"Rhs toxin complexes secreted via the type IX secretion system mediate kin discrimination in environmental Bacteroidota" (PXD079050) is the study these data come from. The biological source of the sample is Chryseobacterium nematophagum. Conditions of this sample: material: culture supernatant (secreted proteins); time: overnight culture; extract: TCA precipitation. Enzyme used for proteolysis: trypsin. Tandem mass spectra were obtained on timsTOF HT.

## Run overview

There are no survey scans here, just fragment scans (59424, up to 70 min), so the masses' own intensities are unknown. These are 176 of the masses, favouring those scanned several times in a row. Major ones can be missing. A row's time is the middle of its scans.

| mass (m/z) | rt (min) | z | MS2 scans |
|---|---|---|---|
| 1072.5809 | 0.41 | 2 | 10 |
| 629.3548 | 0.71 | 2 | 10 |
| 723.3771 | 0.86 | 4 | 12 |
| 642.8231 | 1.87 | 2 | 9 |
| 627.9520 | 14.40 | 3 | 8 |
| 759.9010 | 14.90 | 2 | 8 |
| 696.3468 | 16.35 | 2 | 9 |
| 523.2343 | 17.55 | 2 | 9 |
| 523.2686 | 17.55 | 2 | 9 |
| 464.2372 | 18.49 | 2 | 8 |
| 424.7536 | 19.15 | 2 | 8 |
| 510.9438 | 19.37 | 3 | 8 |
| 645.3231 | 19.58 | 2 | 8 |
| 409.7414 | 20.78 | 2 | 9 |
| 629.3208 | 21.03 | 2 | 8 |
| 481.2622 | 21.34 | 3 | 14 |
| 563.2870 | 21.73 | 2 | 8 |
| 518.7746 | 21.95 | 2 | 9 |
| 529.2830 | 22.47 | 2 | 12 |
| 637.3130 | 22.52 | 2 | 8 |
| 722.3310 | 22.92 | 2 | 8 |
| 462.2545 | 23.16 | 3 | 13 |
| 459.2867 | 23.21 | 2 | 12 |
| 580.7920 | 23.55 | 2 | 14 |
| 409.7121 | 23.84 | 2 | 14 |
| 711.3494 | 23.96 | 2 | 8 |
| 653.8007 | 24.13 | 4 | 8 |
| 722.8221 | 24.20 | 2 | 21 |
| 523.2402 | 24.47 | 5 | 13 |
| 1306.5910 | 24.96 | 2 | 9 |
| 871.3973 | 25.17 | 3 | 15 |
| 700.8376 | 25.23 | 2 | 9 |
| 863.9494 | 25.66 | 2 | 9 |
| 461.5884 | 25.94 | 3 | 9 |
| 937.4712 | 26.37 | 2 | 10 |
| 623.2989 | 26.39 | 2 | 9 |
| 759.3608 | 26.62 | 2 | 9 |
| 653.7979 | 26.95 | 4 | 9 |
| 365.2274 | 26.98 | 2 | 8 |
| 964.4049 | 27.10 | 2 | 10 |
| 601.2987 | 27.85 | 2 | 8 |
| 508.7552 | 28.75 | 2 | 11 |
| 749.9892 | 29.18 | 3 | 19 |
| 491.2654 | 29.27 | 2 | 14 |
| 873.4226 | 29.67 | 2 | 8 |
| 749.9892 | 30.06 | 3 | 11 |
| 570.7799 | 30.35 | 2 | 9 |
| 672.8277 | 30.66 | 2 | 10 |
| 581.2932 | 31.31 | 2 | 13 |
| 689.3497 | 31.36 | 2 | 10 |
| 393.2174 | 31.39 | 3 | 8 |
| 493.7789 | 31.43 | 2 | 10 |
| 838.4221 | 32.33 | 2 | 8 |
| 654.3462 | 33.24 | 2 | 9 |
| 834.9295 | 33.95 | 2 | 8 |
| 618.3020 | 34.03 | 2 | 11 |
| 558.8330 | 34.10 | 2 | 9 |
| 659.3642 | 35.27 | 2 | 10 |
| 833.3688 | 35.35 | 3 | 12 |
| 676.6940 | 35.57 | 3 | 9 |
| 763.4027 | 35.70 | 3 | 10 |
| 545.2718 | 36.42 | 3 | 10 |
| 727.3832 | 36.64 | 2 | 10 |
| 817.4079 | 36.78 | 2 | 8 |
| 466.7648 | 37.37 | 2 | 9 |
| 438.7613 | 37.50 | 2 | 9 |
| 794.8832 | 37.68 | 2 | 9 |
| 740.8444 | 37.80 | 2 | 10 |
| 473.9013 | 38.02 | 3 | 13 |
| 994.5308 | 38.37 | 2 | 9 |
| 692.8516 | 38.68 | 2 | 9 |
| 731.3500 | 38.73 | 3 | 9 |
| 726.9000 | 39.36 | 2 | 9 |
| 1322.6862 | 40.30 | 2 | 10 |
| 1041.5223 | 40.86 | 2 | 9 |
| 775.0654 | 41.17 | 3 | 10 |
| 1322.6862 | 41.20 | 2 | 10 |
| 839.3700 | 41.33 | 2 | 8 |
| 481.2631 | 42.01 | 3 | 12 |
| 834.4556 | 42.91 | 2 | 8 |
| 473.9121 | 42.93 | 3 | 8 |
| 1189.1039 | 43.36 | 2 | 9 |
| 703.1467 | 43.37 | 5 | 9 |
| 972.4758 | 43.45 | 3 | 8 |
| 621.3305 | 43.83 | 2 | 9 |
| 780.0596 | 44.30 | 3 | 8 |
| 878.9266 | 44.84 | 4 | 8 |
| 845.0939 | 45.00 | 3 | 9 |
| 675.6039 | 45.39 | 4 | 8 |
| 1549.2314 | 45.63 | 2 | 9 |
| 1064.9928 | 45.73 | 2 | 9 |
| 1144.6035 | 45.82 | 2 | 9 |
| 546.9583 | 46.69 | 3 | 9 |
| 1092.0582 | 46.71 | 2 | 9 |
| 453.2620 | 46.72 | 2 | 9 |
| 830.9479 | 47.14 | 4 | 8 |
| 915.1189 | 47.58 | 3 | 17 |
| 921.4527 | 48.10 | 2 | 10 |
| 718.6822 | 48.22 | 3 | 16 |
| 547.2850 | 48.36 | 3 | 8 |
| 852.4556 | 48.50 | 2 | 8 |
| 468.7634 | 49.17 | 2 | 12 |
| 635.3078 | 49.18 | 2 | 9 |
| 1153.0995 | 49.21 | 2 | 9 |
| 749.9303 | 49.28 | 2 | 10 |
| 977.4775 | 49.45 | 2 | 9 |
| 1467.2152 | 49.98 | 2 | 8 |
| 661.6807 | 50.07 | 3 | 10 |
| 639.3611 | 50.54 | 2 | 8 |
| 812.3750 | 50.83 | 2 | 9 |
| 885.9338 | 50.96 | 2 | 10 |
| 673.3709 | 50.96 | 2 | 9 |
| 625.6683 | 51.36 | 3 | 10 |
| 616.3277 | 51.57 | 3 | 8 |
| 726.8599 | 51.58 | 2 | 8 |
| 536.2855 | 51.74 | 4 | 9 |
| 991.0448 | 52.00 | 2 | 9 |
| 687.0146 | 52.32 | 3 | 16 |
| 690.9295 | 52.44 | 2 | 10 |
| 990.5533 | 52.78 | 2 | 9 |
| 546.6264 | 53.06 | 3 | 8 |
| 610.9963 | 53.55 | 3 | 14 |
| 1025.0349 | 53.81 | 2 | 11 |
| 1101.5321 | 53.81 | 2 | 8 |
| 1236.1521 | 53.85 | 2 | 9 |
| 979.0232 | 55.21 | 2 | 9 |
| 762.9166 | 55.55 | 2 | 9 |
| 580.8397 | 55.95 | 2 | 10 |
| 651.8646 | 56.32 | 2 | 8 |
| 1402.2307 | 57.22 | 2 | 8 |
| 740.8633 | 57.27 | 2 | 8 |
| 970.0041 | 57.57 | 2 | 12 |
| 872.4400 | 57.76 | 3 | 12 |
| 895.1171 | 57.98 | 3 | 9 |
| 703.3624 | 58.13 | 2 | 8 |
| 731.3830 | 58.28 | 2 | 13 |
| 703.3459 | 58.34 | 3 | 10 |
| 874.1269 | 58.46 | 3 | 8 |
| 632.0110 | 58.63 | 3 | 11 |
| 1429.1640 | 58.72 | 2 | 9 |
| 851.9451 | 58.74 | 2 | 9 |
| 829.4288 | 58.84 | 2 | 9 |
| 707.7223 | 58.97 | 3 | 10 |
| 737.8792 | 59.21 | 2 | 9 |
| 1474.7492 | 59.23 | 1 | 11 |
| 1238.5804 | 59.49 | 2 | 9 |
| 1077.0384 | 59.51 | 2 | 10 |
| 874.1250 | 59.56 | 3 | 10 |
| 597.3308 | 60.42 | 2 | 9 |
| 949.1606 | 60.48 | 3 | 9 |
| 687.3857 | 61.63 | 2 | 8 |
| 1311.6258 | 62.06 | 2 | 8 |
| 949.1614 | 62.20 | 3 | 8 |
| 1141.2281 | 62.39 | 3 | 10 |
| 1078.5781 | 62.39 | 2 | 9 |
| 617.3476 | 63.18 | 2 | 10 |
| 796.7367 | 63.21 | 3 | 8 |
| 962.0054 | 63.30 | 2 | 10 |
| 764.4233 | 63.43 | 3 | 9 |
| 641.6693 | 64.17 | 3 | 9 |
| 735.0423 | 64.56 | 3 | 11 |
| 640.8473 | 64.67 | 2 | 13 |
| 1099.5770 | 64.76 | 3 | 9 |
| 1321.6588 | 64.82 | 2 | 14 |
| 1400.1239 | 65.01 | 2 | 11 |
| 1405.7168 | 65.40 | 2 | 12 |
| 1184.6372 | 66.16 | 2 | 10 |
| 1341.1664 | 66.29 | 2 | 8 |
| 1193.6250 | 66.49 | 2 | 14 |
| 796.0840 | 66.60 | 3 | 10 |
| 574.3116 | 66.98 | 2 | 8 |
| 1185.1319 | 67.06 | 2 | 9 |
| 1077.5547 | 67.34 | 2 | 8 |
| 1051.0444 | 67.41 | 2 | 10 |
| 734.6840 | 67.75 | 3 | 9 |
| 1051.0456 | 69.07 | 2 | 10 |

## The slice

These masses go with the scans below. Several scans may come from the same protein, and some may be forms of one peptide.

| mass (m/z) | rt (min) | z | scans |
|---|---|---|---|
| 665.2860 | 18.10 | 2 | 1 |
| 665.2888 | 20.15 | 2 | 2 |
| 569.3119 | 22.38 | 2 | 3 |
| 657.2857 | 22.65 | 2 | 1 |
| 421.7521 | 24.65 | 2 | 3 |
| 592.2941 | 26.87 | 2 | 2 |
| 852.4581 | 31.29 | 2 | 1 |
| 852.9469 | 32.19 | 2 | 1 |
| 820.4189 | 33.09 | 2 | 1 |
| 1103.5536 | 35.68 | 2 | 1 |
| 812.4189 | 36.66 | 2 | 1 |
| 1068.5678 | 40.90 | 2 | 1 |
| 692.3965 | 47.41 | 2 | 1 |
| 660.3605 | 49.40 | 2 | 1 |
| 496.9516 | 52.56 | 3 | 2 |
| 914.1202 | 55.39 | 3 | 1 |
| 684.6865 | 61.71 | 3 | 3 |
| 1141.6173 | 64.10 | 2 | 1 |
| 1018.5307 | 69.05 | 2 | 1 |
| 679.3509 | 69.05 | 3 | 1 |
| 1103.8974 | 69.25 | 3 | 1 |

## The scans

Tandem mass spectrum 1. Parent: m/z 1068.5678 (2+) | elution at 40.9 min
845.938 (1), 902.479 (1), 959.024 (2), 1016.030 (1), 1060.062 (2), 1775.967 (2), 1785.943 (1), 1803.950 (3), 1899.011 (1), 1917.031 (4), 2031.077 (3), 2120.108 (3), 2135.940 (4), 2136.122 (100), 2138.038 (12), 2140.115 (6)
Candidate: LKLTNEEYKEIQNSIINS (confidence 60%); else something unlisted (confidence 40%)
From: HIT family protein (D1632_04690, A0A3M7LCQ4), if the peptide is right
Marked peaks:
2136.122,precursor
1917.031,b16
2031.077,b17
1803.950,b15
959.024,b16²⁺
1060.062,precursor-NH3²⁺
1785.943,b15-H2O
845.938,b14²⁺
902.479,b15²⁺
1899.011,b16-H2O

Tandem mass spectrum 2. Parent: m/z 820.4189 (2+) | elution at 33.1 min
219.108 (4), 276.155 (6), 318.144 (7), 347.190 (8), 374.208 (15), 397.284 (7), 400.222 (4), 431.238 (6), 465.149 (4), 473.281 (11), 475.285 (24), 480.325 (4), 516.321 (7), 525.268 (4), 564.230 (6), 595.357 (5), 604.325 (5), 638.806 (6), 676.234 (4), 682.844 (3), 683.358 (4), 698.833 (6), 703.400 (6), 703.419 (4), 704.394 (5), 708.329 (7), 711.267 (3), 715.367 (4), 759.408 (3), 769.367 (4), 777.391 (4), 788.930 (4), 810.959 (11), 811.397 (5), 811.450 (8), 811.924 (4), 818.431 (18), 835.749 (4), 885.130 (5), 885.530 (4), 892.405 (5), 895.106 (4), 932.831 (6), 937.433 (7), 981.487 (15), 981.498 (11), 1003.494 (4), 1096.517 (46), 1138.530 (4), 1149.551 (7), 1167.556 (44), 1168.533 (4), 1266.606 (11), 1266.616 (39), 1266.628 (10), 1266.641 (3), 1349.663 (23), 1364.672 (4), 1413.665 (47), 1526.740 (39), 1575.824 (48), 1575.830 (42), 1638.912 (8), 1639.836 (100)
Candidate: LLM[+15.9949]VADYDVEKAEK (confidence 99%)
From: ATP-dependent Clp protease ATP-binding subunit ClpX (clpX, A0A3M7TB97)
Marked peaks:
1413.665,y12
1096.517,y9
1167.556,y10
1266.616,y11
1526.740,y13
475.285,y4
1349.663,y12-CH4SO
818.431,y7
981.487,y8
374.208,b3
473.281,b4
347.190,y3
937.433,b8
1149.551,y10-H2O
703.400,y6
638.806,b11-NH3²⁺
276.155,y2
811.397,precursor-H2O²⁺
604.325,y5
1364.672,b12
682.844,b12²⁺

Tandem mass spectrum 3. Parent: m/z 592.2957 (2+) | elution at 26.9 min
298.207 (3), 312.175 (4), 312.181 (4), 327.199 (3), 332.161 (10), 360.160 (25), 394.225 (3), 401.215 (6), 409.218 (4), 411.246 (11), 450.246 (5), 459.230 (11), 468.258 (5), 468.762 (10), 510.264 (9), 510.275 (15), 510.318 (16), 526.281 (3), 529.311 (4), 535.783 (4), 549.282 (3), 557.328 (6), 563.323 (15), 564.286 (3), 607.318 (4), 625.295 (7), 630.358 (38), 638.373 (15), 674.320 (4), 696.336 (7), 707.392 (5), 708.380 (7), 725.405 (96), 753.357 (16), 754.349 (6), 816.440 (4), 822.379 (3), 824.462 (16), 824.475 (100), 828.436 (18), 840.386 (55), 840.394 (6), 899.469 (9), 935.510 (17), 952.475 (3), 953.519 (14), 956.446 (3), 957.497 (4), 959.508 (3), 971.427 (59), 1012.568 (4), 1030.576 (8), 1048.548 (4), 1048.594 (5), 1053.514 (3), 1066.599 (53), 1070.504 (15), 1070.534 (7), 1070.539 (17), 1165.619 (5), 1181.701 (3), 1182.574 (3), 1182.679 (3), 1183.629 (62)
Candidate: IVMSGADTYAR (confidence 99%)
From: T9SS C-terminal target domain-containing protein (D1632_17685, A0A3M7L5X6)
Marked peaks:
971.427,y9
840.386,y8
753.357,y7
1070.504,y10
510.264,y4
625.295,y5
696.336,y6
674.320,b7
409.218,y3
822.379,y8-H2O

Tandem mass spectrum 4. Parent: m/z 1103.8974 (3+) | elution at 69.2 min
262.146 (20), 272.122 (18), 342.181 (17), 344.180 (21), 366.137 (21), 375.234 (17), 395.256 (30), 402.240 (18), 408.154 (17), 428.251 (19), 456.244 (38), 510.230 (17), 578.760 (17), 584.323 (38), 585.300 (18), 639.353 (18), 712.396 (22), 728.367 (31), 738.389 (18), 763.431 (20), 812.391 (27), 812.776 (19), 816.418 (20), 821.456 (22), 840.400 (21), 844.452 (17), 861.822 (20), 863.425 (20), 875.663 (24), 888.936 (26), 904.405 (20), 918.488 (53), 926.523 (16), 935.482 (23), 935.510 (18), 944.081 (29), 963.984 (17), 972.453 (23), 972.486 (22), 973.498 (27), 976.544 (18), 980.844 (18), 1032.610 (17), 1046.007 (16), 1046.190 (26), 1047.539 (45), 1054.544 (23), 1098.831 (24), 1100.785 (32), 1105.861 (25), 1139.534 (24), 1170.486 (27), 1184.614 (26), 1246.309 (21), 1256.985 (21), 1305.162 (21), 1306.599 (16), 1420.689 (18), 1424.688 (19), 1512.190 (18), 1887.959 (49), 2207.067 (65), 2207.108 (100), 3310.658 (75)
Candidate: ELNVPFC[+57.0215]IVDATILTEAGYVGEDVESILSR (confidence 90%)
From: ATP-dependent Clp protease ATP-binding subunit ClpX (clpX, A0A3M7TB97)
Marked peaks:
918.488,y8
1047.539,y9
456.244,b4
812.391,y15²⁺
973.498,b8
1054.544,b9-H2O
262.146,y2
428.251,a4
402.240,y7²⁺
375.234,y3

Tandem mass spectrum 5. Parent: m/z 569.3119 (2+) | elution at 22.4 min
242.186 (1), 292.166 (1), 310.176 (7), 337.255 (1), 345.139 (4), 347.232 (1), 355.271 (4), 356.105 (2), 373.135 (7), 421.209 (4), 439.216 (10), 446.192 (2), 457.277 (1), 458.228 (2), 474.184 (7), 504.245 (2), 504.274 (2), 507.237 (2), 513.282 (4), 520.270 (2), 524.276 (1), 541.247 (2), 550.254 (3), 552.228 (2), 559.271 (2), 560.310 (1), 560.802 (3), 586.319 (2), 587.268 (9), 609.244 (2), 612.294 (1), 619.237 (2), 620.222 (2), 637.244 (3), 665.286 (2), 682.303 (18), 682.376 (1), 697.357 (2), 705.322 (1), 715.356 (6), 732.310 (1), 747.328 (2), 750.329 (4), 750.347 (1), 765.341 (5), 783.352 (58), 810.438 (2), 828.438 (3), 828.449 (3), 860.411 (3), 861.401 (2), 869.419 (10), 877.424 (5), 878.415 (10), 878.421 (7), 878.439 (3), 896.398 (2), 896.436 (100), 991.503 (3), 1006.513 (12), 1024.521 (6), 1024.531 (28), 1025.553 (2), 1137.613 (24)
Candidate: LKLTNEEYK (confidence 99%)
From: HIT family protein (D1632_04690, A0A3M7LCQ4)
Marked peaks:
896.436,y7
783.352,y6
1024.531,y8
1137.613,precursor
682.303,y5
1006.513,y8-H2O
439.216,y3
310.176,y2
878.421,y7-H2O
474.184,internal-TNEE
373.135,internal-NEE
765.341,y6-H2O
345.139,internal-TNE
421.209,y3-H2O
355.271,b3
550.254,y4-H2O
828.449,b7
991.503,b8
560.802,precursor-NH3²⁺
458.228,internal-LTNE
810.438,b7-H2O
457.277,internal-KLTN
292.166,y2-H2O
242.186,b2
560.310,precursor-H2O²⁺
682.376,b6-NH3

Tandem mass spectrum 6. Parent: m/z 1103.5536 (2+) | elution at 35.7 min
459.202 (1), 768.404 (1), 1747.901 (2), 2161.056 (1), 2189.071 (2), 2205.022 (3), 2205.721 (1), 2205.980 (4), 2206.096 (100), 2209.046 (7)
Candidate: TYGHPVIADNINQNYYPVK (confidence 60%); else something unlisted (confidence 40%)
From: DUF255 domain-containing protein (D1632_15805, A0A3M7LAG2), if the peptide is right
Marked peaks:
2206.096,precursor
1747.901,y15
768.404,b7
459.202,b4

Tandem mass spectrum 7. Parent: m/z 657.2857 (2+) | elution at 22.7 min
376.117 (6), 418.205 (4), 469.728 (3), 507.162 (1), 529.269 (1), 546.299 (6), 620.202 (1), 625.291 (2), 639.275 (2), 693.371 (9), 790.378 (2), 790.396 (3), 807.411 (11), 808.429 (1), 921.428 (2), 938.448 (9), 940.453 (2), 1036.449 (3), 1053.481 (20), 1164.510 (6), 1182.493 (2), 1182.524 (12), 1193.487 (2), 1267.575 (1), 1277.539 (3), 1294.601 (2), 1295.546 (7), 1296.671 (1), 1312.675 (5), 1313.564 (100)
Candidate: MEDMNFKNER (confidence 99%)
From: HIT family protein (D1632_04690, A0A3M7LCQ4)
Marked peaks:
1313.564,precursor
1053.481,y8
1182.524,y9
807.411,y6
693.371,y5
938.448,y7
376.117,b3
546.299,y4
1164.510,y9-H2O
418.205,y3
1036.449,y8-NH3
469.728,y7²⁺
790.378,y6-NH3
921.428,y7-NH3
529.269,y4-NH3
507.162,b4

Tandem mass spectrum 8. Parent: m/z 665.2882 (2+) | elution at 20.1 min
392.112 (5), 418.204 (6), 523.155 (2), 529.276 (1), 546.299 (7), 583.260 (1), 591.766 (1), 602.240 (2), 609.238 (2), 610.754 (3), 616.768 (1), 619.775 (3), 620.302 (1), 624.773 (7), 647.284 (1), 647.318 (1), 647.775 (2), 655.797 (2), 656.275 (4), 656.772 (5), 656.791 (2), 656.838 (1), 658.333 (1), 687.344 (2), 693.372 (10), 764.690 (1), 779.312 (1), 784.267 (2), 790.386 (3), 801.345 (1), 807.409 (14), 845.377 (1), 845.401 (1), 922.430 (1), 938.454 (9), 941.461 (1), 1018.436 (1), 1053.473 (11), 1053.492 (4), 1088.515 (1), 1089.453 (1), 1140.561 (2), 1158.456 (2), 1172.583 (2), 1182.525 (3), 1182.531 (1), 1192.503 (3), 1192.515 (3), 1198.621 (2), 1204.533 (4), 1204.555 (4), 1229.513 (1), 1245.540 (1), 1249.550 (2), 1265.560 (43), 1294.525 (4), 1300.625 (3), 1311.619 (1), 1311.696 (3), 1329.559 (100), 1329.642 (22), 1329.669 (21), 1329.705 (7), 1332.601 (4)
Against scan 7, the neutral mass is about 16.00 Da heavier. The peaks in common include that scan's y3, y4, y5, y6, y7, y8 and y9. Shifted by that mass: that scan's b3 to 392.112, b4 to 523.155.
Candidate: M[+15.9949]EDMNFKNER (confidence 99%)
From: HIT family protein (D1632_04690, A0A3M7LCQ4)
Marked peaks:
1329.559,precursor
807.409,y6
1053.473,y8
693.372,y5
938.454,y7
546.299,y4
418.204,y3
392.112,b3
656.772,precursor-NH3²⁺
656.275,precursor-H2O²⁺
790.386,y6-NH3
1182.525,y9
523.155,b4
784.267,b6
529.276,y4-NH3
591.766,y9²⁺
583.260,y9-NH3²⁺

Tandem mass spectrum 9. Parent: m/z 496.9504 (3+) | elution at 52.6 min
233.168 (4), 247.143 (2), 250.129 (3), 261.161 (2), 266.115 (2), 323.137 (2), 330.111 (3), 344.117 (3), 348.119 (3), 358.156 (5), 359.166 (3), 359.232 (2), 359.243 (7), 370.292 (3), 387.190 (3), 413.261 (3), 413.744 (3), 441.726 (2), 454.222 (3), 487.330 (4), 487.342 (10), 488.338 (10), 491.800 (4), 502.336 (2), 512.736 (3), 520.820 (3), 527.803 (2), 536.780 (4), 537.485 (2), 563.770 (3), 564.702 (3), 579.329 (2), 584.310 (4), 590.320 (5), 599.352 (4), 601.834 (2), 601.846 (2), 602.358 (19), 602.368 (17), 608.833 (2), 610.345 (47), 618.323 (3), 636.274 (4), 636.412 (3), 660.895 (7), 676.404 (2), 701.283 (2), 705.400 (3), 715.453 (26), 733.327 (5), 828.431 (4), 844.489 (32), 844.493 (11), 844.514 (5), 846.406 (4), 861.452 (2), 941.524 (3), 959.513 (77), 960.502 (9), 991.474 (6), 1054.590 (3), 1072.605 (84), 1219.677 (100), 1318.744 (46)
Candidate: GIVFIDEIDKIAR (confidence 99%)
From: ATP-dependent Clp protease ATP-binding subunit ClpX (clpX, A0A3M7TB97)
Marked peaks:
1219.677,y10
1072.605,y9
959.513,y8
610.345,y10²⁺
1318.744,y11
844.489,y7
715.453,y6
602.358,y5
359.243,y3
487.330,y4
233.168,internal-FI-CO
1054.590,y9-H2O
941.524,y8-H2O
413.744,y7-H2O²⁺
261.161,internal-FI
601.834,y10-NH3²⁺
247.143,internal-VF
527.803,y9-H2O²⁺

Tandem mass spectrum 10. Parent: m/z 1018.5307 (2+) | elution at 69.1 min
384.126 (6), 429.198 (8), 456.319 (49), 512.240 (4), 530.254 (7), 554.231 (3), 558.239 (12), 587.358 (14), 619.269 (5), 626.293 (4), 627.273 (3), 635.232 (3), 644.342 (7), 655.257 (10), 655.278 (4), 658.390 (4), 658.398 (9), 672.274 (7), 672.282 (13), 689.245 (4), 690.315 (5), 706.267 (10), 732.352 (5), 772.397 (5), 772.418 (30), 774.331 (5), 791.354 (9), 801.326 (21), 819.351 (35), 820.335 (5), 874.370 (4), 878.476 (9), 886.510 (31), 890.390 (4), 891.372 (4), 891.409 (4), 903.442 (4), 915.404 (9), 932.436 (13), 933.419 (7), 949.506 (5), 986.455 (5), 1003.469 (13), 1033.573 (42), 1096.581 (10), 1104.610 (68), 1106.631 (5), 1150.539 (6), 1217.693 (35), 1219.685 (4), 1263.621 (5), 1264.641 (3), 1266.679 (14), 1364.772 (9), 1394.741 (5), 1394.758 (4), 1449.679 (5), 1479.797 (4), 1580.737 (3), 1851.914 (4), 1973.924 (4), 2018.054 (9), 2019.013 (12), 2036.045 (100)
Candidate: IAEDENFIAFLDAMPLVK (confidence 99%)
From: HIT family protein (D1632_04690, A0A3M7LCQ4)
Marked peaks:
2036.045,precursor
1104.610,y10
456.319,y4
1033.573,y9
819.351,b7
1217.693,y11
886.510,y8
587.358,y5
1003.469,b9
932.436,b8
672.282,b6
558.239,b5
655.257,b6-NH3
915.404,b8-NH3
1364.772,y12
658.398,y6
791.354,a7
429.198,b4
1150.539,b10
986.455,b9-NH3
1263.621,b11
1449.679,b13
1851.914,y16
1580.737,b14

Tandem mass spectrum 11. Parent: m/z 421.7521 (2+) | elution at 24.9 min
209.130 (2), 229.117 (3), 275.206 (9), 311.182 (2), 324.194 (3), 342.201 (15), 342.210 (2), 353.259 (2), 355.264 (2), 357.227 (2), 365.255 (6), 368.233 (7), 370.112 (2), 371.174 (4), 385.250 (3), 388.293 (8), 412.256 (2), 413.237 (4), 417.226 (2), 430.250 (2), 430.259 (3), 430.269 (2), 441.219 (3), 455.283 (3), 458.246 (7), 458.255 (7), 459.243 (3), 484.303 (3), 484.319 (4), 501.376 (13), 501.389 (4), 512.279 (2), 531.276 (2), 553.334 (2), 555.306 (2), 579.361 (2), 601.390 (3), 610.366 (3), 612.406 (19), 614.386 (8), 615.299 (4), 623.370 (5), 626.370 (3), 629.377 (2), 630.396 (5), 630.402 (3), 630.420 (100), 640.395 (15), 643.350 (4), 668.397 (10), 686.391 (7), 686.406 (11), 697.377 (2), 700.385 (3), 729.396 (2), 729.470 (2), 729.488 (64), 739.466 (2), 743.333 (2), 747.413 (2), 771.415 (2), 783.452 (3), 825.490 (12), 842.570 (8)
Candidate: no reliable match

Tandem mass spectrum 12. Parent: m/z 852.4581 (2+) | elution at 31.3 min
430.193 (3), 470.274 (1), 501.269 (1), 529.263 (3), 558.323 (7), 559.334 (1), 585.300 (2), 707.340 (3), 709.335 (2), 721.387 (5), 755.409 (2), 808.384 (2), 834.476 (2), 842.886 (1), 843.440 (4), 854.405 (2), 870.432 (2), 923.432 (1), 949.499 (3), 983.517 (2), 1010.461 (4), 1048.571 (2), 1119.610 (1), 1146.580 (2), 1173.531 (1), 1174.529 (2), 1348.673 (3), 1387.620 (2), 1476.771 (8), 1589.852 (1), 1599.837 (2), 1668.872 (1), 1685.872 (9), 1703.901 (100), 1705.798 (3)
Candidate: NLKNDAVDIYPSQVK (confidence 99%)
From: T9SS C-terminal target domain-containing protein (D1632_17685, A0A3M7L5X6)
Marked peaks:
1703.901,precursor
1476.771,y13
558.323,y5
721.387,y6
843.440,precursor-H2O²⁺
949.499,y8
1348.673,y12
755.409,b7
870.432,b8
834.476,y7
1048.571,y9
1146.580,b10
585.300,b5
983.517,b9
1589.852,y14
1119.610,y10
470.274,b4
Apparently also in the isolation window: NSIDVYSNTPMTGSSK, charge 2, m/z 850.90; its peaks: b4 430.193, b5 529.263, y7 707.340, y8 808.384

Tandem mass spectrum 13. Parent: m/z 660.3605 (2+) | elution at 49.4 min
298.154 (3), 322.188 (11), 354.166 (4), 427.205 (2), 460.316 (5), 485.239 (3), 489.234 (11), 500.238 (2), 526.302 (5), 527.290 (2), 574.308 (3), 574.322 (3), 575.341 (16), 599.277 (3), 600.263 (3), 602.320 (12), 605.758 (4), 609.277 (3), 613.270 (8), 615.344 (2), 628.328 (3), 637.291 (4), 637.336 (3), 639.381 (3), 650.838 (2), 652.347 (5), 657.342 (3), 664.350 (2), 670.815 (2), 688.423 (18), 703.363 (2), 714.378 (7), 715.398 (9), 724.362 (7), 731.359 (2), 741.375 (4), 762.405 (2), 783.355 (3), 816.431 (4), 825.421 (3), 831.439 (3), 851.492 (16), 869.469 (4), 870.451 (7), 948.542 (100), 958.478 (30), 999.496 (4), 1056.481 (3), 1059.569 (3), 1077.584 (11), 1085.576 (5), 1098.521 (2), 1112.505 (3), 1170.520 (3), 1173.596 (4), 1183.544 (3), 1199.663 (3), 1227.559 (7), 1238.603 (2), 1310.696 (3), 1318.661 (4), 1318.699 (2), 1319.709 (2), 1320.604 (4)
Candidate: ELEPYLDLISK (confidence 99%)
From: DUF255 domain-containing protein (D1632_15805, A0A3M7LAG2)
Marked peaks:
948.542,y8
688.423,y6
851.492,y7
575.341,y5
602.320,internal-PYLDL
489.234,internal-PYLD
1077.584,y9
715.398,internal-PYLDLI
460.316,y4
354.166,b3-H2O
1173.596,b10
1059.569,y9-H2O
1319.709,precursor

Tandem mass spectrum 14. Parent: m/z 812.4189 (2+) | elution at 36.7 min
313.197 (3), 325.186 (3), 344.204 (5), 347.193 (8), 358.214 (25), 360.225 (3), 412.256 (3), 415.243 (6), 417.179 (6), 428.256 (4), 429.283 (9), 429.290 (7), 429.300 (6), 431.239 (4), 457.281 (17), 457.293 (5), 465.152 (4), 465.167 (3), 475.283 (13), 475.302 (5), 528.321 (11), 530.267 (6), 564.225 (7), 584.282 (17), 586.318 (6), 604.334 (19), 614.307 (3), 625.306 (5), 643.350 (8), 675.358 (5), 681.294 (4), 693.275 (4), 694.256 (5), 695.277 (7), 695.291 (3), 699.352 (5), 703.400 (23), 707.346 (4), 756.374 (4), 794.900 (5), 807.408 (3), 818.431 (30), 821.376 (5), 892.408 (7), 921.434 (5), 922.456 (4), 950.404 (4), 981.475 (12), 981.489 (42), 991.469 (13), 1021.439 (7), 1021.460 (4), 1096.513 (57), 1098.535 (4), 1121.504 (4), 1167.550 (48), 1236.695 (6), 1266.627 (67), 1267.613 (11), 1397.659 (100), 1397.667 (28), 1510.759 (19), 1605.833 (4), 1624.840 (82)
Compared with scan 2, the neutral mass is about 16.00 Da lighter. Shared peaks include that scan's y4, y5, y6, y7, y8, y9, y10 and y11. Moved by the same mass: that scan's b3 to 358.214, b4 to 457.281, b8 to 921.434, y12 to 1397.659, y13 to 1510.759.
Candidate: LLMVADYDVEKAEK (confidence 99%)
From: ATP-dependent Clp protease ATP-binding subunit ClpX (clpX, A0A3M7TB97)
Marked peaks:
1397.659,y12
1266.627,y11
1096.513,y9
1167.550,y10
981.489,y8
818.431,y7
358.214,b3
703.400,y6
604.334,y5
1510.759,y13
584.282,y10²⁺
457.281,b4
475.283,y4
528.321,b5
347.193,y3
643.350,b6
429.290,a4
586.318,y5-H2O
417.179,internal-MVAD
921.434,b8
625.306,y11-NH3²⁺

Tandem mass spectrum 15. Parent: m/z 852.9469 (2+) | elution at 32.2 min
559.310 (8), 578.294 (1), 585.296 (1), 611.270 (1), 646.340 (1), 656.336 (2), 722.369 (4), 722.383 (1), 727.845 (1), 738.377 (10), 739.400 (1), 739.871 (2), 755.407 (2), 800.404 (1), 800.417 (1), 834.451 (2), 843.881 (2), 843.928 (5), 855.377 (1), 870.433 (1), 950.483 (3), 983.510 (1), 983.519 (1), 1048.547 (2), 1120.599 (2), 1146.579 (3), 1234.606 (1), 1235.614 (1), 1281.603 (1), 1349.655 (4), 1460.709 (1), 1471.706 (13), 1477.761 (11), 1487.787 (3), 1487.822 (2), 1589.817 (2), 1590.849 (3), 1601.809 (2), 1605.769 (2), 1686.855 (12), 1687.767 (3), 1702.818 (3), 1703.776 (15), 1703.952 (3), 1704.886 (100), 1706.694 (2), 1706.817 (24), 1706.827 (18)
Against scan 12, this peptide measures about 0.98 Da heavier. Recurring here: scan 12's b5, b7, b8, b9 and b10. Moved by the same mass: scan 12's y5 to 559.310, y6 to 722.369, y8 to 950.483, y10 to 1120.599, y12 to 1349.655.
Candidate: NLKNDAVDIYPSQ[+0.9840]VK (confidence 90%)
From: T9SS C-terminal target domain-containing protein (D1632_17685, A0A3M7L5X6)
Marked peaks:
1704.886,precursor
1477.761,y13
738.377,b7-NH3
559.310,y5
843.928,precursor-H2O²⁺
722.369,y6
1349.655,y12
950.483,y8
1146.579,b10
1590.849,y14
656.336,b6
1120.599,y10
755.407,b7
870.433,b8
1235.614,y11
983.519,b9
585.296,b5
1460.709,y13-NH3

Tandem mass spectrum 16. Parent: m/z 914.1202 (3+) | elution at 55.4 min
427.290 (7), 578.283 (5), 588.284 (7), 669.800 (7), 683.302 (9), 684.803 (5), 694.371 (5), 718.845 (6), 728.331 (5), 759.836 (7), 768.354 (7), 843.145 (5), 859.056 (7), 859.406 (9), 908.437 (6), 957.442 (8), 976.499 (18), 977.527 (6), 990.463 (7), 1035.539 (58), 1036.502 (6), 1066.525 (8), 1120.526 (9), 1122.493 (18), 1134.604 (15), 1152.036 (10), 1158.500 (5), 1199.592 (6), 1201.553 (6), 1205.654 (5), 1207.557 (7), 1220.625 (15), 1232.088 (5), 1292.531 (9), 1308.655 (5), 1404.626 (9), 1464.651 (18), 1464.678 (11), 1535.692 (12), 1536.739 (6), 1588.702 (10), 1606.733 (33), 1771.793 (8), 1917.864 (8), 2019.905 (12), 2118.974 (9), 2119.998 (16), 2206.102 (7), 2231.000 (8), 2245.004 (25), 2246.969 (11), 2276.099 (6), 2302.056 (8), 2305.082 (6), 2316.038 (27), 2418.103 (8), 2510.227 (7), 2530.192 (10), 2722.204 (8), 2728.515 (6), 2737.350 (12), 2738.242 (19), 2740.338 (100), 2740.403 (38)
Candidate: NSLHEFTQYMNVAAVPSTVFLDEK (confidence 90%)
From: DUF255 domain-containing protein (D1632_15805, A0A3M7LAG2)
Marked peaks:
2740.338,precursor
1035.539,y9
1606.733,b14
1464.651,b12
1134.604,y10
1535.692,b13
1588.702,b14-H2O
683.302,b11²⁺
1120.526,b9
957.442,b8
768.354,b13²⁺
759.836,b13-NH3²⁺
908.437,precursor-NH3³⁺
1036.502,b19-H2O²⁺
1205.654,y11
728.331,b6

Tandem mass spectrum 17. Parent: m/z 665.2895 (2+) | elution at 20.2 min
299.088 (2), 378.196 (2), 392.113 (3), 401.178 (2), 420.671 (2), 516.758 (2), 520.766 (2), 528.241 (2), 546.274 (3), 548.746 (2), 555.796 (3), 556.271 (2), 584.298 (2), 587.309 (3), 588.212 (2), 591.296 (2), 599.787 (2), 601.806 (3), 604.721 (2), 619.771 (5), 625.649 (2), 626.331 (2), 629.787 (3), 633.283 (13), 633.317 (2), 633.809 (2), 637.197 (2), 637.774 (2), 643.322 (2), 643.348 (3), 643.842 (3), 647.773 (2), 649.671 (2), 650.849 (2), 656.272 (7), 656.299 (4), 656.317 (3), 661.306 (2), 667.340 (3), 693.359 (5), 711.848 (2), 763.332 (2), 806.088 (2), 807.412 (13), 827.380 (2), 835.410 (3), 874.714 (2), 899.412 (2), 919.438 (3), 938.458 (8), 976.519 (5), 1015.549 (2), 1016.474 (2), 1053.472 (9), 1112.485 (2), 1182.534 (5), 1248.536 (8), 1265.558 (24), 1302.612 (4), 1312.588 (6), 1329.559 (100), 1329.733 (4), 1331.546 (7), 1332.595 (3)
The same precursor as scan 8 and at about the same time. Recurring here: that scan's b3, y5, y6, y7, y8 and y9.
Candidate: M[+15.9949]EDMNFKNER (confidence 99%)
From: HIT family protein (D1632_04690, A0A3M7LCQ4)
Marked peaks:
1329.559,precursor
633.283,precursor-CH4SO²⁺
807.412,y6
1053.472,y8
938.458,y7
656.272,precursor-H2O²⁺
693.359,y5
1182.534,y9
392.113,b3
637.197,b5
401.178,y3-NH3

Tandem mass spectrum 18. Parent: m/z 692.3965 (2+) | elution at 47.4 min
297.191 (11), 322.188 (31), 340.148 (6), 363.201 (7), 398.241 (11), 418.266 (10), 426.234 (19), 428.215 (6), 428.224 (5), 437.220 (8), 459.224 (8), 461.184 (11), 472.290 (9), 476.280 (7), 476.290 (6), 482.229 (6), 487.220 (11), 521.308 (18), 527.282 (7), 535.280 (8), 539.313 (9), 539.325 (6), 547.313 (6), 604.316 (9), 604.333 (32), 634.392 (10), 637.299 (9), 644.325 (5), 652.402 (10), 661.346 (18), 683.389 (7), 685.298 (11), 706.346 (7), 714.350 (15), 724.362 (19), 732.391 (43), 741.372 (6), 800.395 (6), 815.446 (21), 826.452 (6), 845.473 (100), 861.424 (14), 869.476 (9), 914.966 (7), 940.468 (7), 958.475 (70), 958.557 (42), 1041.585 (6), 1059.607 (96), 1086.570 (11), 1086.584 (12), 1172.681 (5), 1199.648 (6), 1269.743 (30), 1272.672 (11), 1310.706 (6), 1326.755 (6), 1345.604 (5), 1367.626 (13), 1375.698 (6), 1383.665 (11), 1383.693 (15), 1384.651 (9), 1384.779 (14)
Candidate: GGPITILQGELSAK (confidence 99%)
From: DUF255 domain-containing protein (D1632_15805, A0A3M7LAG2)
Marked peaks:
845.473,y8
1059.607,y10
732.391,y7
958.557,y9
604.333,y6
1269.743,y12
426.234,b5
521.308,b6-H2O
398.241,a5
652.402,b7
418.266,y4
634.392,b7-H2O
539.313,b6
683.389,precursor-H2O²⁺
547.313,y5
1326.755,y13
1041.585,y10-H2O
428.215,internal-LQGE
1172.681,y11

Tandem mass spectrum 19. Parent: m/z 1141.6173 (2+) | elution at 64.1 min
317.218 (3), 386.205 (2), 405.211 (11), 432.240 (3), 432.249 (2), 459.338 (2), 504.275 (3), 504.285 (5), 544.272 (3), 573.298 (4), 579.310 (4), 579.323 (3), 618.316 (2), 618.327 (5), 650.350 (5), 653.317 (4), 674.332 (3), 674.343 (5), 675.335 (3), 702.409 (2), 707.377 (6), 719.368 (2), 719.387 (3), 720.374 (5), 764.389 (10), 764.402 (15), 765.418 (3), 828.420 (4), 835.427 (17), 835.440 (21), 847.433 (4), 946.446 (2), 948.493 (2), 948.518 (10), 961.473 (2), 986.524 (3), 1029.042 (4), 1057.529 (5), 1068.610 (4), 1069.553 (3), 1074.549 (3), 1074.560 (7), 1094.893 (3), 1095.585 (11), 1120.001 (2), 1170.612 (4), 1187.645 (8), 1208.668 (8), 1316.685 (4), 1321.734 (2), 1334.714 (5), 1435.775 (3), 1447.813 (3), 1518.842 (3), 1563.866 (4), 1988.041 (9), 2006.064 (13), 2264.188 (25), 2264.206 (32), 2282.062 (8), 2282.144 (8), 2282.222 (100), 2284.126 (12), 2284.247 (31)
Candidate: YIQVNTQNILFIAGGAFDGIK (confidence 99%)
From: ATP-dependent Clp protease ATP-binding subunit ClpX (clpX, A0A3M7TB97)
Marked peaks:
2282.222,precursor
835.427,y9
2006.064,y19
1095.585,y11
405.211,b3
948.518,y10
764.389,y8
1988.041,y19-H2O
1187.645,b10
1208.668,y12
1074.560,b9
707.377,y7
1334.714,b11
1057.529,b9-NH3
504.285,b4
618.327,b5
650.350,y6
579.310,y5
1170.612,b10-NH3
1563.866,y15
1316.685,b11-H2O
847.433,b7
1518.842,b13
317.218,y3
1435.775,y14
1447.813,b12
719.368,b6
1321.734,y13
961.473,b8
432.249,y4

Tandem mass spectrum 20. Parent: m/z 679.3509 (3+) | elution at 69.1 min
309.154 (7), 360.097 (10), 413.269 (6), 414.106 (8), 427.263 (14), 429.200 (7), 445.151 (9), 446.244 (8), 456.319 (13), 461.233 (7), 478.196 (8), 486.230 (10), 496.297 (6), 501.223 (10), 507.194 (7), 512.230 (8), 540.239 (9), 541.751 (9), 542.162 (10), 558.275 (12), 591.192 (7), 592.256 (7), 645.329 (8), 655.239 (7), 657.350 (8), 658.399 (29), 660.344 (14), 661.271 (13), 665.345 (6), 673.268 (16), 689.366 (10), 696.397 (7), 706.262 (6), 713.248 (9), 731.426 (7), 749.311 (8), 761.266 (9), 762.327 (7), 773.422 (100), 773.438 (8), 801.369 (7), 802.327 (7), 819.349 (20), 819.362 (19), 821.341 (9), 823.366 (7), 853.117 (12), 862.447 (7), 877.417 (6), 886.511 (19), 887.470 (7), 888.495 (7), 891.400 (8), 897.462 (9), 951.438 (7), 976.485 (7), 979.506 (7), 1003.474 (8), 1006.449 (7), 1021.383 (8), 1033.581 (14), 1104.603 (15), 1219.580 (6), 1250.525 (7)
Same neutral mass as scan 10, in a different charge state and at about the same time. Recurring here: that scan's b4, b7, b9, y4, y6, y8, y9 and y10.
Candidate: IAEDENFIAFLDAMPLVK (confidence 90%)
From: HIT family protein (D1632_04690, A0A3M7LCQ4)
Marked peaks:
773.422,y7
658.399,y6
819.349,b7
886.511,y8
1104.603,y10
1033.581,y9
456.319,y4
540.239,b5-H2O
1003.474,b9
446.244,internal-NFIA
802.327,b7-NH3
429.200,b4

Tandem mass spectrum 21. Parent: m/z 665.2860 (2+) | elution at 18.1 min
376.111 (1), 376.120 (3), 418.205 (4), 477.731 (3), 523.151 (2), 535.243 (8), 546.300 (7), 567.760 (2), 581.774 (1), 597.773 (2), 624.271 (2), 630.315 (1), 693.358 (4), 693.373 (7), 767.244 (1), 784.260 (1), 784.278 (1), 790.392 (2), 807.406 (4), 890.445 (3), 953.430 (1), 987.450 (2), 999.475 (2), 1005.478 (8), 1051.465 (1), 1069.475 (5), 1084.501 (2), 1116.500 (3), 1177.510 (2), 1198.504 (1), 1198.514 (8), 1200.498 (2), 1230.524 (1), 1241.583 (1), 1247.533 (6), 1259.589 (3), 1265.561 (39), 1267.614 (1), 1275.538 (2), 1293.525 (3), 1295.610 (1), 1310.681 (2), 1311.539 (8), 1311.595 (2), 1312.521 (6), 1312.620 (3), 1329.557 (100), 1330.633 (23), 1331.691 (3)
Same precursor as scan 8, but 2 min earlier. A modification may sit on another residue here, which would move the fragments between the two sites. Shared peaks include scan 8's b4, b6, y3, y4, y5 and y6.
Candidate: MEDM[+15.9949]NFKNER (confidence 99%)
From: HIT family protein (D1632_04690, A0A3M7LCQ4)
Marked peaks:
1329.557,precursor
1005.478,y8-CH4SO
535.243,y8²⁺
1198.514,y9
546.300,y4
693.373,y5
1069.475,y8
418.205,y3
807.406,y6
890.445,y7-CH4SO
477.731,y7²⁺
376.120,b3
523.151,b4
790.392,y6-NH3
784.260,b6
1051.465,y8-H2O
767.244,b6-NH3

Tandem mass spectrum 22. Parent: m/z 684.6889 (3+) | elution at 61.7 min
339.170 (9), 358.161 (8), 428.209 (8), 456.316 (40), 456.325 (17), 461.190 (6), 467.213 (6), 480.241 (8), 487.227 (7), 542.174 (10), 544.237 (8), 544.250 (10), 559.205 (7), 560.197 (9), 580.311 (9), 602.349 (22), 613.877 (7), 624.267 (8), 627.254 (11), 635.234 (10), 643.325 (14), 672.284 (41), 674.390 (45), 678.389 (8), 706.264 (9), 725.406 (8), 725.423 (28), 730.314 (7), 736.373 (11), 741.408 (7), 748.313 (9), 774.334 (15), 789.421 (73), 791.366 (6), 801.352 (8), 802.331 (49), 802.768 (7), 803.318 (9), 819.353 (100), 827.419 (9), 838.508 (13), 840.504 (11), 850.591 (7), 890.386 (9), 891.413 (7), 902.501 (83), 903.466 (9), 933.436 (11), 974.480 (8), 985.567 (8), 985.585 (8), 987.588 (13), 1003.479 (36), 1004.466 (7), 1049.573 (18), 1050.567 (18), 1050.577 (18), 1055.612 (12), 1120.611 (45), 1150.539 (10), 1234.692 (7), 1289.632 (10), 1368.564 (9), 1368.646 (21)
Against scan 10, the neutral mass is about 16.00 Da heavier. Shared peaks include that scan's b6, b7, b9, b10 and y4. Shifted by that mass: scan 10's y6 to 674.390, y8 to 902.501, y9 to 1049.573, y10 to 1120.611.
Candidate: IAEDENFIAFLDAM[+15.9949]PLVK (confidence 90%)
From: HIT family protein (D1632_04690, A0A3M7LCQ4)
Marked peaks:
819.353,b7
902.501,y8
789.421,y7
802.331,b7-NH3
1120.611,y10
674.390,y6
672.284,b6
456.316,y4
1003.479,b9
725.423,y7-CH4SO
1050.577,y9 M+1
1050.567,y9 M+1
1049.573,y9
838.508,y8-CH4SO
1150.539,b10
985.567,y9-CH4SO
801.352,b7-H2O

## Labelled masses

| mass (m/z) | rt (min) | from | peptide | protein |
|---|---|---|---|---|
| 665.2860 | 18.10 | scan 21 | MEDM[+15.9949]NFKNER | HIT family protein (A0A3M7LCQ4) |
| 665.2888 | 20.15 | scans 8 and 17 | M[+15.9949]EDMNFKNER | HIT family protein (A0A3M7LCQ4) |
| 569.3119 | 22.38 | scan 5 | LKLTNEEYK | HIT family protein (A0A3M7LCQ4) |
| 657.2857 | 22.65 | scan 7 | MEDMNFKNER | HIT family protein (A0A3M7LCQ4) |
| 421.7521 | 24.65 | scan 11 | unknown | - |
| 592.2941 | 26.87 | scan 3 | IVMSGADTYAR | T9SS C-terminal target domain-containing protein (A0A3M7L5X6) |
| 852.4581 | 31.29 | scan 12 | NLKNDAVDIYPSQVK | T9SS C-terminal target domain-containing protein (A0A3M7L5X6) |
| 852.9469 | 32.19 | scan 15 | NLKNDAVDIYPSQ[+0.9840]VK | T9SS C-terminal target domain-containing protein (A0A3M7L5X6) |
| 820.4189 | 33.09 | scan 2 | LLM[+15.9949]VADYDVEKAEK | clpX |
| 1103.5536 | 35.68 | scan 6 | TYGHPVIADNINQNYYPVK (uncertain) | DUF255 domain-containing protein (A0A3M7LAG2), if the peptide is right |
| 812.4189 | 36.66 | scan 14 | LLMVADYDVEKAEK | clpX |
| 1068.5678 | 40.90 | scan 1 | LKLTNEEYKEIQNSIINS (uncertain) | HIT family protein (A0A3M7LCQ4), if the peptide is right |
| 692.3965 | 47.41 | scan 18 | GGPITILQGELSAK | DUF255 domain-containing protein (A0A3M7LAG2) |
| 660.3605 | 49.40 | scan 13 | ELEPYLDLISK | DUF255 domain-containing protein (A0A3M7LAG2) |
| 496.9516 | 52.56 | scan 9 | GIVFIDEIDKIAR | clpX |
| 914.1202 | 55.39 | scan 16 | NSLHEFTQYMNVAAVPSTVFLDEK | DUF255 domain-containing protein (A0A3M7LAG2) |
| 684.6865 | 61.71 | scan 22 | IAEDENFIAFLDAM[+15.9949]PLVK | HIT family protein (A0A3M7LCQ4) |
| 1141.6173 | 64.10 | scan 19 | YIQVNTQNILFIAGGAFDGIK | clpX |
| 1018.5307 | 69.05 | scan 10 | IAEDENFIAFLDAMPLVK | HIT family protein (A0A3M7LCQ4) |
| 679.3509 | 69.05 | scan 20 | IAEDENFIAFLDAMPLVK | HIT family protein (A0A3M7LCQ4) |
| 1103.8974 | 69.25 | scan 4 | ELNVPFC[+57.0215]IVDATILTEAGYVGEDVESILSR | clpX |

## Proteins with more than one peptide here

- Scans 2, 4, 9, 14 and 19: 4 peptides of ATP-dependent Clp protease ATP-binding subunit ClpX (clpX, A0A3M7TB97). These scans cover residues 129-185 and 229-249 of its 395 residues.
- Scans 3, 12 and 15: 2 peptides of T9SS C-terminal target domain-containing protein (D1632_17685, A0A3M7L5X6). These scans cover residues 111-121 and 200-214 of its 278 residues.
- Scans 5, 7, 8, 10, 17, 20, 21 and 22: 3 peptides of HIT family protein (D1632_04690, A0A3M7LCQ4). These scans cover residues 18-35 and 102-120 of its 129 residues. Scan 1 may belong here too.
- Scans 13, 16 and 18: 3 peptides of DUF255 domain-containing protein (D1632_15805, A0A3M7LAG2). These scans cover residues 104-152 of its 177 residues. Scan 6 may belong here too.